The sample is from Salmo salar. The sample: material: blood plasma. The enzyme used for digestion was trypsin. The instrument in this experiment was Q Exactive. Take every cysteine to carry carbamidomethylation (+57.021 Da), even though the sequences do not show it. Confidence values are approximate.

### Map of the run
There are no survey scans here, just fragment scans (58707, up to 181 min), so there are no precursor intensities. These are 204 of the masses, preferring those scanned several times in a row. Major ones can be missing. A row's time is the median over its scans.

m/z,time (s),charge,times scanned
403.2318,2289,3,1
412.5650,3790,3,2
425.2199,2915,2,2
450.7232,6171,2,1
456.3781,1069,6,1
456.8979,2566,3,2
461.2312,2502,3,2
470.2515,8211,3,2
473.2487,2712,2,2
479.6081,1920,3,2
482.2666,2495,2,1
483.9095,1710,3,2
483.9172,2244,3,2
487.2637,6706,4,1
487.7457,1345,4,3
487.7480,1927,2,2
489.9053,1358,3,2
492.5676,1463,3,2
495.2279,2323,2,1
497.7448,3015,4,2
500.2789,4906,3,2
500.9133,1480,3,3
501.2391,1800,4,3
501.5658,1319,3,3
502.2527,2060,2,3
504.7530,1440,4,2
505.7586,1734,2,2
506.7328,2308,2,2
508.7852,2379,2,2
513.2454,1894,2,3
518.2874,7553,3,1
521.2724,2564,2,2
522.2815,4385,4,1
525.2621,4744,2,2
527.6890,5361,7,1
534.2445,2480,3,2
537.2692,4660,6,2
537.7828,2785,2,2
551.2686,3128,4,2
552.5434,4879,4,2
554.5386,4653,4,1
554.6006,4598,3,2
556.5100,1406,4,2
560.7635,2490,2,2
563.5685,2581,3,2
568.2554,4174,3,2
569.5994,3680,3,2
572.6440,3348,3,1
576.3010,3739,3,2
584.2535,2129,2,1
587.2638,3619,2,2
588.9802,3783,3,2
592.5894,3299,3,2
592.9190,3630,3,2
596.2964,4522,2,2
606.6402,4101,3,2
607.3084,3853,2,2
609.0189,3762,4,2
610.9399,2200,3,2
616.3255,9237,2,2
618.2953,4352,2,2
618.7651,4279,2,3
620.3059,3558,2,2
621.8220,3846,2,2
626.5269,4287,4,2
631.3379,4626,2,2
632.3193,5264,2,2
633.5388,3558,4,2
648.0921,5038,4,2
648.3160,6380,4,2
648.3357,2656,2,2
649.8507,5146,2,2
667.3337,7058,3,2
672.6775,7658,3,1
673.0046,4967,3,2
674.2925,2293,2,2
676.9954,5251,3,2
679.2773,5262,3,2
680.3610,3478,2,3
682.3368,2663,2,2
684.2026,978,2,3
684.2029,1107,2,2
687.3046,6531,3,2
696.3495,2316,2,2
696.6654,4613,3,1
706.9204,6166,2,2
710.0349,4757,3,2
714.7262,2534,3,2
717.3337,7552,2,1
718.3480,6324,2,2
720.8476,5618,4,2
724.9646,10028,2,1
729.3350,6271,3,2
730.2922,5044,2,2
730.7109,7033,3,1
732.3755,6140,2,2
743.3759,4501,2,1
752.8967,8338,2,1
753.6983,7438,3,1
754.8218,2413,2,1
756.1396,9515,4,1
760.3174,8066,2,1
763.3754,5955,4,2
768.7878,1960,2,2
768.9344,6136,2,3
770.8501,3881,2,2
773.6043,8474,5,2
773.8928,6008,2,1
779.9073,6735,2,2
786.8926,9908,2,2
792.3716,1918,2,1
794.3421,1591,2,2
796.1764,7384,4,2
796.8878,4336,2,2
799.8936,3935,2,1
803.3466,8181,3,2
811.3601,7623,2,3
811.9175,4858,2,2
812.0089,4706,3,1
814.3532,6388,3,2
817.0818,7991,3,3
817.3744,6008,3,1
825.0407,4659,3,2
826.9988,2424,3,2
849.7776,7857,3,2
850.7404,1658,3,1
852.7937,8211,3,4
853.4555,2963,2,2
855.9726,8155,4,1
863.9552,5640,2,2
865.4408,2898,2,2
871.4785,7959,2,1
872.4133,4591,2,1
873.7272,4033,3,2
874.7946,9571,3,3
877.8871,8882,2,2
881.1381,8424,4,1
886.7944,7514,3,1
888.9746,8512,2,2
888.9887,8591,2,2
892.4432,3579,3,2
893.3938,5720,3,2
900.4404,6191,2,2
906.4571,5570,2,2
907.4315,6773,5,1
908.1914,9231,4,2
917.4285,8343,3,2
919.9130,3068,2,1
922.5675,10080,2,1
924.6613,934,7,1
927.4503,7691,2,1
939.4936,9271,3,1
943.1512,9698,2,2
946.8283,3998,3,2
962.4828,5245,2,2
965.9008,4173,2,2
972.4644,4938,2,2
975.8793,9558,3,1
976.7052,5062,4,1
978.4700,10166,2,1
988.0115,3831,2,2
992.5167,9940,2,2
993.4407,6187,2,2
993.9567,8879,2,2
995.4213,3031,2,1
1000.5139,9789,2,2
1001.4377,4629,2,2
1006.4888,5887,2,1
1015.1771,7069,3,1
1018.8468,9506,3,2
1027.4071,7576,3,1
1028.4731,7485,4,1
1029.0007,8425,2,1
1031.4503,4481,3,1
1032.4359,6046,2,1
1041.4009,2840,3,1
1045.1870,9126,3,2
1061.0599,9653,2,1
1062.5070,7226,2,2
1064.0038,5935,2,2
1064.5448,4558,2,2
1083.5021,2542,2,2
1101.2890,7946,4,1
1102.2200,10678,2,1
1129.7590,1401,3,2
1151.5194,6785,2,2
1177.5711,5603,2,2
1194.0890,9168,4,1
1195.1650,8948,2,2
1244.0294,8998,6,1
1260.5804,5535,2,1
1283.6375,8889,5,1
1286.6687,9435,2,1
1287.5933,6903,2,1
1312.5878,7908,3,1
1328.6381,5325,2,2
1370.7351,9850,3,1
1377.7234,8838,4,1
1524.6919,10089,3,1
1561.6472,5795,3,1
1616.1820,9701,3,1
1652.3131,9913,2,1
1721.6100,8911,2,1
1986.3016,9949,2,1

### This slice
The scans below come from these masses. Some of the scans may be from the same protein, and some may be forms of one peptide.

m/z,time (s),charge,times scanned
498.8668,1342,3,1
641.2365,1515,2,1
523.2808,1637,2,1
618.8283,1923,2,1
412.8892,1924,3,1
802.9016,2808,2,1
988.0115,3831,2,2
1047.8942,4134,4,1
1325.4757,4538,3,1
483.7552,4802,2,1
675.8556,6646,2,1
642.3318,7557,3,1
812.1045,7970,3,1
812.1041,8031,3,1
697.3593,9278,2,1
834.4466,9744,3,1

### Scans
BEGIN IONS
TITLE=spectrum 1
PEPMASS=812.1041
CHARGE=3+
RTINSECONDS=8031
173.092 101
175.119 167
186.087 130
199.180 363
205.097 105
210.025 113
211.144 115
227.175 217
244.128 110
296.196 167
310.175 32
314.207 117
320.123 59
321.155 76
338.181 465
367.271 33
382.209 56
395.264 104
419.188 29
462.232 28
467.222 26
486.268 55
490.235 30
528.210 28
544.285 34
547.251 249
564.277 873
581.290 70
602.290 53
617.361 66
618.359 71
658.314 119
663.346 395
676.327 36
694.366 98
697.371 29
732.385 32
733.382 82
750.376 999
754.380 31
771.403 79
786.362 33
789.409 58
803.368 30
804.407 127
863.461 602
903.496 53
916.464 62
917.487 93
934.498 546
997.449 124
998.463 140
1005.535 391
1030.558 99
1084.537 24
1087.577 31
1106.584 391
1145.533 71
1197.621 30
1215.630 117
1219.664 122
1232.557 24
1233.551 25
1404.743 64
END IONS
Interpretation: LISVGFN(deam)GLQGQITAALSVPEYR
Confidence in the match: high, 98%
Source protein: Proteoglycan 4 isoform X1 (LOC106584136, A0A1S3PA95)
Marked peaks: 175.119 y1 | 338.181 y2 | 467.222 y3 | 564.277 y4 | 663.346 y5 | 750.376 y6 | 863.461 y7 | 934.498 y8 | 1005.535 y9 | 1106.584 y10 | 1219.664 y11 | 1404.743 y13 | 227.175 b2 | 314.207 b3 | 617.361 b6 | 732.385 b7 | 789.409 b8 | 1030.558 b10 | 1087.577 b11 | 1215.630 b12 | 321.155 y2-NH3 | 547.251 y4-NH3 | 694.366 y13-NH3++ | 296.196 b3-H2O | 395.264 b4-H2O | 771.403 b8-H2O | 1197.621 b12-H2O | 199.180 a2 | 173.092 TA internal | 186.087 QG internal | 205.097 GF internal | 244.128 SVG internal | 320.123 GFN(deam) internal | 419.188 VGFN(deam) internal

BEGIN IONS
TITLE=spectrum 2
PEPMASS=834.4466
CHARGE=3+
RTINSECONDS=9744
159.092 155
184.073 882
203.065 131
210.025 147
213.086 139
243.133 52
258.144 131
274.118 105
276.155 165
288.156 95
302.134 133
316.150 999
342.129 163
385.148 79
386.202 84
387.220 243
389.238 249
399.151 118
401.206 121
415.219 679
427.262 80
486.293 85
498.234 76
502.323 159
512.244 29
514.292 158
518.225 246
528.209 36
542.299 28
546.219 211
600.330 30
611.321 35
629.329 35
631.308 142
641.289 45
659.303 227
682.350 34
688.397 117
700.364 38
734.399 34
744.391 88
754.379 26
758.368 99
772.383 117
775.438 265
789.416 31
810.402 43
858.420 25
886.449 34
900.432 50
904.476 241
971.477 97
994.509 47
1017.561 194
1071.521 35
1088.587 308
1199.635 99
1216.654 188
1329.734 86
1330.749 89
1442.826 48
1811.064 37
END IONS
Interpretation: SDLVVPDEGFLLQALESWIIEK
Confidence in the match: high, 99%
Source protein: Galectin-3-binding protein (LG3BP, B5X3W8)
Marked peaks: 276.155 y2 | 389.238 y3 | 502.323 y4 | 688.397 y5 | 775.438 y6 | 904.476 y7 | 1017.561 y8 | 1088.587 y9 | 1216.654 y10 | 1329.734 y11 | 1442.826 y12 | 994.509 y17++ | 203.065 b2 | 316.150 b3 | 415.219 b4 | 514.292 b5 | 258.144 y2-H2O | 1199.635 y10-NH3 | 288.156 a3 | 387.220 a4 | 486.293 a5 | 213.086 PD internal | 243.133 LE internal | 274.118 SW internal | 342.129 PDE internal | 399.151 PDEG internal | 401.206 ALES internal | 542.299 WIIE internal | 546.219 PDEGF internal | 659.303 PDEGFL internal | 159.092 imm. W

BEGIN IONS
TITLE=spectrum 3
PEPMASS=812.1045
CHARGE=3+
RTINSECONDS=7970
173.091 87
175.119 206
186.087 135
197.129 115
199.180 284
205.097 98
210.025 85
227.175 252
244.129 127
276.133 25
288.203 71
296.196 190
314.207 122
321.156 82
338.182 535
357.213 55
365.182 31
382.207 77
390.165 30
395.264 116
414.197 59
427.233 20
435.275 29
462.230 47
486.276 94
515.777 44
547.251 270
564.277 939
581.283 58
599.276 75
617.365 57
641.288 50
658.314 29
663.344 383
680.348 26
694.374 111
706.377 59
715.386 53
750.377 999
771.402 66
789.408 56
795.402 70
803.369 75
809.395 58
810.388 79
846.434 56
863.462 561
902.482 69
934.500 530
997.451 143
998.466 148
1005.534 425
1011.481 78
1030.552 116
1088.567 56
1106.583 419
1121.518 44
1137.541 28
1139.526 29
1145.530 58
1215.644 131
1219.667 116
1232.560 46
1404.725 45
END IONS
Same precursor as scan 1. Recurring here: that scan's y4, y5, y6, y7, y8, y9, y10 and y11.
Interpretation: LISVGFN(deam)GLQGQITAALSVPEYR
Confidence in the match: fairly high, 95%
Source protein: Proteoglycan 4 isoform X1 (LOC106584136, A0A1S3PA95)
Marked peaks: 175.119 y1 | 338.182 y2 | 564.277 y4 | 663.344 y5 | 750.377 y6 | 863.462 y7 | 934.500 y8 | 1005.534 y9 | 1106.583 y10 | 1219.667 y11 | 227.175 b2 | 314.207 b3 | 617.365 b6 | 789.408 b8 | 1030.552 b10 | 1215.644 b12 | 321.156 y2-NH3 | 547.251 y4-NH3 | 846.434 y7-NH3 | 1088.567 y10-H2O | 296.196 b3-H2O | 395.264 b4-H2O | 771.402 b8-H2O | 199.180 a2 | 173.091 TA internal | 186.087 QG internal | 197.129 VP internal | 205.097 GF internal | 244.129 SVG internal | 357.213 ISVG internal | 390.165 PEY internal | 414.197 N(deam)GLQ internal

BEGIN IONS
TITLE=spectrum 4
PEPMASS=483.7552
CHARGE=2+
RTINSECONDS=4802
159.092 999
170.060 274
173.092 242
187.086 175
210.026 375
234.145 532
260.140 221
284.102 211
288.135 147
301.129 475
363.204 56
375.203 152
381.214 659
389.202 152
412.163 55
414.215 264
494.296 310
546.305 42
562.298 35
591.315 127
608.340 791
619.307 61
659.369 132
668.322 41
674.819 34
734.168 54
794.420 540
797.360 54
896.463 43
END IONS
Interpretation: ATWNLFSK
Confidence in the match: high, 99%
Source protein: Galectin-3-binding protein (LG3BP, B5X3W8)
Marked peaks: 234.145 y2 | 381.214 y3 | 494.296 y4 | 608.340 y5 | 794.420 y6 | 173.092 b2 | 363.204 y3-H2O | 591.315 y5-NH3 | 389.202 y6-NH3++ | 260.140 TW-CO internal | 288.135 TW internal | 301.129 WN internal | 375.203 NLF internal | 414.215 WNL internal | 159.092 imm. W

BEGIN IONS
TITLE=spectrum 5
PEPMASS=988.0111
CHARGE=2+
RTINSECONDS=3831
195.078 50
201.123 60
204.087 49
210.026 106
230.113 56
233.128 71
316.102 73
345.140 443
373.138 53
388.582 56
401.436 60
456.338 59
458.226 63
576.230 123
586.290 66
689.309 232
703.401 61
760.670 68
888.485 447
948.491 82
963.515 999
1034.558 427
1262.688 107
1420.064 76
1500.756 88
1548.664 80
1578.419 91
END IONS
Interpretation: TQDLQQNLAPYGEELKK
Confidence in the match: fairly high, 90%
Source protein: Apolipoprotein A-IV (APOA4, B5XCQ3)
Marked peaks: 703.401 y6 | 963.515 y8 | 1034.558 y9 | 230.113 b2 | 345.140 b3 | 458.226 b4 | 586.290 b5 | 1500.756 y13-NH3 | 576.230 PYGEE internal

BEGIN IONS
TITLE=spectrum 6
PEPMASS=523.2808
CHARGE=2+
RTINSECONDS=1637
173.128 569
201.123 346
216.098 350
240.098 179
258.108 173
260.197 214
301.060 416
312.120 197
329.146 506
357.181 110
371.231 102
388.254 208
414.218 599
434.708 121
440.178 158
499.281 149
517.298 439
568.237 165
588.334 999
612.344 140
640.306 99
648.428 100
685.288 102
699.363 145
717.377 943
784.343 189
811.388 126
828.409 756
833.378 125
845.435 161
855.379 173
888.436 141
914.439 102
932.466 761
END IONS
Interpretation: LSQEAEQLK
Confidence in the match: high, 99%
Source protein: a variant or close relative of Apolipoprotein A-IV (APOA4, B5XCQ3)
Marked peaks: 260.197 y2 | 388.254 y3 | 517.298 y4 | 588.334 y5 | 717.377 y6 | 845.435 y7 | 932.466 y8 | 201.123 b2 | 371.231 y3-NH3 | 699.363 y6-H2O | 828.409 y7-NH3 | 414.218 y7-H2O++ | 173.128 a2 | 216.098 SQ internal | 240.098 QE-H2O internal | 258.108 QE internal | 329.146 QEA internal

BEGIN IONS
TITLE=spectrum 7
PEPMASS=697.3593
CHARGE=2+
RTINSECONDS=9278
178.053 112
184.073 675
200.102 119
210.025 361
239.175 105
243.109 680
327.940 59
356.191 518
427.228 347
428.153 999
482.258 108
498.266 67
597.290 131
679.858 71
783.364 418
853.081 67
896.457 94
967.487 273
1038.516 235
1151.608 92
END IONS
Interpretation: (carb)-AQLAALWDSFTK
Confidence in the match: fairly high, 90%
Source protein: Apolipoprotein A-IV (APOA4, B5XCQ3)
Marked peaks: 482.258 y4 | 597.290 y5 | 783.364 y6 | 896.457 y7 | 967.487 y8 | 1038.516 y9 | 1151.608 y10 | 243.109 b2 | 356.191 b3 | 427.228 b4 | 498.266 b5

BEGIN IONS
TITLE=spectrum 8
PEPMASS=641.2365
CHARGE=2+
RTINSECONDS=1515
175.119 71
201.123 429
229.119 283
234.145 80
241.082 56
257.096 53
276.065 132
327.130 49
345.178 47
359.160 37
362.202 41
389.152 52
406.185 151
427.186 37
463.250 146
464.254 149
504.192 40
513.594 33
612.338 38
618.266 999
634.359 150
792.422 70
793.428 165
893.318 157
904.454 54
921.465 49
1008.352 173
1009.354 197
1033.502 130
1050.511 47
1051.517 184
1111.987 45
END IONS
Interpretation: LCDCDPDCAR
Confidence in the match: high, 99%
Source protein: Proteoglycan 4 isoform X1 (LOC106584136, A0A1S3PA95)
Marked peaks: 175.119 y1 | 406.185 y3 | 618.266 y5 | 893.318 y7 | 1008.352 y8 | 389.152 b3 | 504.192 y4-NH3 | 1009.354 y8 iso1

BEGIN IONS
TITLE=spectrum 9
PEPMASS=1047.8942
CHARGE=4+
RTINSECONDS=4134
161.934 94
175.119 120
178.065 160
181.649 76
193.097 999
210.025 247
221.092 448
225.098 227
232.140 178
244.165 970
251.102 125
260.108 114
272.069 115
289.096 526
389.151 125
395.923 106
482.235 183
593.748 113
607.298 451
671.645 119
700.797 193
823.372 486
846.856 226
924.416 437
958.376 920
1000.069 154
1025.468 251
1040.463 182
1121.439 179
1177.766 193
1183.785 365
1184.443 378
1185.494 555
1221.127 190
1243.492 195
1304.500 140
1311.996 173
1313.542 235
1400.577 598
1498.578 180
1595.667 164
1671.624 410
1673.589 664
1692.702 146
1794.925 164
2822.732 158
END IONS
Interpretation: GYMCQCDYDCLTHNECCIDYESQCTTSESCKGR via the M+1 peak
Confidence in the match: medium, 65%
Lower-ranked matches: GYMCQCDYDCLTHN(deam)ECCIDYESQCTTSESCKGR (very low, 25%)
Source protein: Proteoglycan 4 isoform X1 (LOC106584136, A0A1S3PA95)
Marked peaks for the first candidate: 175.119 y1 | 232.140 y2 | 607.298 y5 | 823.372 y7 | 924.416 y8 | 1025.468 y9 | 1185.494 y10 | 1313.542 y11 | 1400.577 y12 | 700.797 y12++ | 1692.702 y14 | 846.856 y14++ | 221.092 b2 | 193.097 a2 | 389.151 DCL internal

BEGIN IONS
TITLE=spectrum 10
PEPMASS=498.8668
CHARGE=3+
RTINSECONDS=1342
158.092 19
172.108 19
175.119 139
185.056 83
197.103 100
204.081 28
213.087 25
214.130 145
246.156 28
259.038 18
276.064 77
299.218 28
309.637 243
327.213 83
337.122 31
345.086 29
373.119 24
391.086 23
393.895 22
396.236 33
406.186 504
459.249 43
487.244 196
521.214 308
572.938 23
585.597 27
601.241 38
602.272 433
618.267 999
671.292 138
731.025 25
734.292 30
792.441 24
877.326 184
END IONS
Against scan 8, this peptide measures about 213.12 Da heavier. The peaks in common include scan 8's y1, y3 and y5. Shifted by that mass: scan 8's b3 to 602.272 (b5 here).
Interpretation: GRLCDCDPDCAR
Confidence in the match: high, 99%
Source protein: Proteoglycan 4 isoform X1 (LOC106584136, A0A1S3PA95)
Marked peaks: 175.119 y1 | 246.156 y2 | 406.186 y3 | 521.214 y4 | 618.267 y5 | 309.637 y5++ | 214.130 b2 | 327.213 b3 | 487.244 b4 | 602.272 b5 | 877.326 b7 | 158.092 y1-NH3 | 601.241 y5-NH3 | 197.103 b2-NH3 | 299.218 a3 | 459.249 a4 | 213.087 DP internal | 276.064 CD internal | 373.119 CDP internal

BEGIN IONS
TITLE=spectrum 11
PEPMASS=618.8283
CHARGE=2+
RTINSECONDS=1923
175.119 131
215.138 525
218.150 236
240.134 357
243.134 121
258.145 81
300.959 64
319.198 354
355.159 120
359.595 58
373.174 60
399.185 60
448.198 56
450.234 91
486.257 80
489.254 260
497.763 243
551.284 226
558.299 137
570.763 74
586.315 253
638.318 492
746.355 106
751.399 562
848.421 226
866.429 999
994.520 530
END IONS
Interpretation: LEKDLSTMTAK
Confidence in the match: high, 99%
Source protein: Apolipoprotein A-IV (APOA4, B5XCQ3)
Marked peaks: 218.150 y2 | 319.198 y3 | 450.234 y4 | 551.284 y5 | 638.318 y6 | 751.399 y7 | 866.429 y8 | 994.520 y9 | 497.763 y9++ | 243.134 b2 | 486.257 b4 | 848.421 y8-H2O | 489.254 y9-NH3++ | 215.138 a2 | 240.134 EK-H2O internal | 258.145 EK internal | 355.159 EKD-H2O internal | 373.174 EKD internal

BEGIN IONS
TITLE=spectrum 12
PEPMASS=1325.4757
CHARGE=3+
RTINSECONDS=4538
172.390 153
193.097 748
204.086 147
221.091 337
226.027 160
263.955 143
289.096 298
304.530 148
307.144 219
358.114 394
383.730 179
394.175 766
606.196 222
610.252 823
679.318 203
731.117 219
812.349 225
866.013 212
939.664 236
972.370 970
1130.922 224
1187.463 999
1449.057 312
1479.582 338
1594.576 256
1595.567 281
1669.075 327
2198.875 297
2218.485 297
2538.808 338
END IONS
Interpretation: GYMCQCDYDCLTHNECCIDYESQCTTSESCK
Confidence in the match: fairly high, 90%
Source protein: Proteoglycan 4 isoform X1 (LOC106584136, A0A1S3PA95)
Marked peaks: 307.144 y2 | 394.175 y3 | 610.252 y5 | 812.349 y7 | 972.370 y8 | 1187.463 y10 | 1479.582 y12 | 1594.576 y13 | 1449.057 y23++ | 221.091 b2 | 193.097 a2 | 289.096 CQ internal | 1595.567 y13 iso1

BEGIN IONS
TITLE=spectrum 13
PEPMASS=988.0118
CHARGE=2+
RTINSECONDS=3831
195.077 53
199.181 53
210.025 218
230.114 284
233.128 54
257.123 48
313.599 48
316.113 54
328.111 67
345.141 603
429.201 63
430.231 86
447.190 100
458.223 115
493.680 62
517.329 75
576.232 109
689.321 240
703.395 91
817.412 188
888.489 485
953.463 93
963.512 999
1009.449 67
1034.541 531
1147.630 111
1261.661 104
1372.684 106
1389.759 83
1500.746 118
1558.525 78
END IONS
The same precursor as scan 5 and at about the same time. Shared peaks include that scan's b2, b3, b4, y6, y8 and y9.
Interpretation: TQDLQQNLAPYGEELKK
Confidence in the match: high, 99%
Source protein: Apolipoprotein A-IV (APOA4, B5XCQ3)
Marked peaks: 517.329 y4 | 703.395 y6 | 963.512 y8 | 1034.541 y9 | 1147.630 y10 | 1261.661 y11 | 1389.759 y12 | 230.114 b2 | 345.141 b3 | 458.223 b4 | 1372.684 y12-NH3 | 1500.746 y13-NH3 | 328.111 b3-NH3 | 430.231 a4 | 257.123 QQ internal | 316.113 GEE internal | 576.232 PYGEE internal

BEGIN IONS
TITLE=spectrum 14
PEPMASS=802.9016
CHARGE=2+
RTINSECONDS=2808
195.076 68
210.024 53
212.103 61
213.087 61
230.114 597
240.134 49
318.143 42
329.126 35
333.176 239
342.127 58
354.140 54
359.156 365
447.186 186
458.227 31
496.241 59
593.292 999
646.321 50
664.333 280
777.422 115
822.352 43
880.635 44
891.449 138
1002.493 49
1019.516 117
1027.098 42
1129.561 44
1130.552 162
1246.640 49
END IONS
Interpretation: TQEVQQNLAPYGEK
Confidence in the match: high, 99%
Source protein: a variant or close relative of Apolipoprotein A-IV (APOA4, B5XCQ3)
Marked peaks: 333.176 y3 | 496.241 y4 | 593.292 y5 | 664.333 y6 | 777.422 y7 | 891.449 y8 | 1019.516 y9 | 1246.640 y11 | 230.114 b2 | 359.156 b3 | 458.227 b4 | 646.321 y6-H2O | 1002.493 y9-NH3 | 1129.561 y10-H2O | 1130.552 y10-NH3 | 212.103 b2-H2O | 213.087 b2-NH3 | 342.127 b3-NH3 | 318.143 PYG internal | 447.186 PYGE internal

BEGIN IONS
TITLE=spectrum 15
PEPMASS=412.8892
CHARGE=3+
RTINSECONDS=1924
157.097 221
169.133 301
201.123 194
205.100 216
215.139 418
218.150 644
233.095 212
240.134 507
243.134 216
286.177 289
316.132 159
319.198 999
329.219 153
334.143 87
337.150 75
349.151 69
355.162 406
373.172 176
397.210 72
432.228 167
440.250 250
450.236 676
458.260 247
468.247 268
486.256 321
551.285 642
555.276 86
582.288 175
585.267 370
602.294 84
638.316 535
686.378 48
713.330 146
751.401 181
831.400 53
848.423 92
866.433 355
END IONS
Same neutral mass as scan 11, in a different charge state and at about the same time. The peaks in common include that scan's b4, y2, y3, y4, y5, y6, y7 and y8.
Interpretation: LEKDLSTMTAK
Confidence in the match: high, 99%
Source protein: Apolipoprotein A-IV (APOA4, B5XCQ3)
Marked peaks: 218.150 y2 | 319.198 y3 | 450.236 y4 | 551.285 y5 | 638.316 y6 | 751.401 y7 | 866.433 y8 | 243.134 b2 | 486.256 b4 | 686.378 b6 | 201.123 y2-NH3 | 432.228 y4-H2O | 848.423 y8-H2O | 468.247 b4-H2O | 215.139 a2 | 458.260 a4 | 205.100 TM-CO internal | 233.095 TM internal | 316.132 TMT-H2O internal | 334.143 TMT internal | 355.162 EKD-H2O internal | 373.172 EKD internal

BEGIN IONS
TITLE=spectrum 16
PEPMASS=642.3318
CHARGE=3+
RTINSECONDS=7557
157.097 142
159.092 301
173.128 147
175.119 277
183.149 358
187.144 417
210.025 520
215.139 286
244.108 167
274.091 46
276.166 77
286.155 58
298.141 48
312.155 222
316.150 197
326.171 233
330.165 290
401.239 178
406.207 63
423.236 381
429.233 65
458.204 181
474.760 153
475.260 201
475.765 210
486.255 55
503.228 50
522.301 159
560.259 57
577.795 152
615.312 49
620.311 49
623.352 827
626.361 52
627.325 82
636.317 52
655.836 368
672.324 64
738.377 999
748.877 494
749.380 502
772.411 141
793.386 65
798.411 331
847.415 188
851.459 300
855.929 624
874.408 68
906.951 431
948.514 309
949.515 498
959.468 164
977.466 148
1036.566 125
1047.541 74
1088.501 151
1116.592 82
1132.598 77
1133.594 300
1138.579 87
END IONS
Interpretation: unidentified

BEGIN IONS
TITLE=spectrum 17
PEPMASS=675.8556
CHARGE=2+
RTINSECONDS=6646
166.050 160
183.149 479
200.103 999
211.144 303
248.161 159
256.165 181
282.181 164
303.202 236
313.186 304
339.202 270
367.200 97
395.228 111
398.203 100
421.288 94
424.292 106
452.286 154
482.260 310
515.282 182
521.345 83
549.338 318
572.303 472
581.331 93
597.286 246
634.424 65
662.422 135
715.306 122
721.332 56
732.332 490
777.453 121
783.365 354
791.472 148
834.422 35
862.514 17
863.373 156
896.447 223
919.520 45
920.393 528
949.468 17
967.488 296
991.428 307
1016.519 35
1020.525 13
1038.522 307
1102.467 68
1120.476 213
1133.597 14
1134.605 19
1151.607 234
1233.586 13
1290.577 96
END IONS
Against scan 7, this peptide measures about 43.01 Da lighter. Recurring here: that scan's y4, y5, y6, y7, y8, y9 and y10. Moved by the same mass: scan 7's b2 to 200.103, b3 to 313.186.
Interpretation: AQLAALWDSFTK
Confidence in the match: high, 99%
Source protein: Apolipoprotein A-IV (APOA4, B5XCQ3)
Marked peaks: 248.161 y2 | 395.228 y3 | 482.260 y4 | 597.286 y5 | 783.365 y6 | 896.447 y7 | 967.488 y8 | 1038.522 y9 | 1151.607 y10 | 200.103 b2 | 313.186 b3 | 949.468 y8-H2O | 1133.597 y10-H2O | 367.200 b4-NH3 | 256.165 LAA internal | 1134.605 y10-H2O iso1

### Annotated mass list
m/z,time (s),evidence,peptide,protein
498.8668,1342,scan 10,GRLCDCDPDCAR,Proteoglycan 4 isoform X1 (A0A1S3PA95)
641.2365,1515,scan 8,LCDCDPDCAR,Proteoglycan 4 isoform X1 (A0A1S3PA95)
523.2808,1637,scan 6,LSQEAEQLK,a variant or close relative of APOA4
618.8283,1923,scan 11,LEKDLSTMTAK,APOA4
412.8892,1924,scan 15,LEKDLSTMTAK,APOA4
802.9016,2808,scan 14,TQEVQQNLAPYGEK,a variant or close relative of APOA4
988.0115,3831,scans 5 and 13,TQDLQQNLAPYGEELKK,APOA4
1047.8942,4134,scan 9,GYMCQCDYDCLTHNECCIDYESQCTTSESCKGR via the M+1 peak (uncertain),Proteoglycan 4 isoform X1 (A0A1S3PA95)
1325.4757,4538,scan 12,GYMCQCDYDCLTHNECCIDYESQCTTSESCK,Proteoglycan 4 isoform X1 (A0A1S3PA95)
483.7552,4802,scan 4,ATWNLFSK,LG3BP
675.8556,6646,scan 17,AQLAALWDSFTK,APOA4
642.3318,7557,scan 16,unassigned,-
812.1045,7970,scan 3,LISVGFN(deam)GLQGQITAALSVPEYR,Proteoglycan 4 isoform X1 (A0A1S3PA95)
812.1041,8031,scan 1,LISVGFN(deam)GLQGQITAALSVPEYR,Proteoglycan 4 isoform X1 (A0A1S3PA95)
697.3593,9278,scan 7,(carb)-AQLAALWDSFTK,APOA4
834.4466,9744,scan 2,SDLVVPDEGFLLQALESWIIEK,LG3BP

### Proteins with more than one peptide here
- Scans 1, 3, 8, 9, 10 and 12: 5 peptides of Proteoglycan 4 isoform X1 (LOC106584136, A0A1S3PA95). These scans cover residues 35-67, 75-86 and 599-621 of its 756 residues.
- Scans 2 and 4: 2 peptides of Galectin-3-binding protein (LG3BP, B5X3W8). These scans cover residues 22-29 and 339-360 of its 597 residues.
- Scans 5, 6, 7, 11, 13, 14, 15 and 17: 5 peptides of Apolipoprotein A-IV (APOA4, B5XCQ3) or of its close relatives.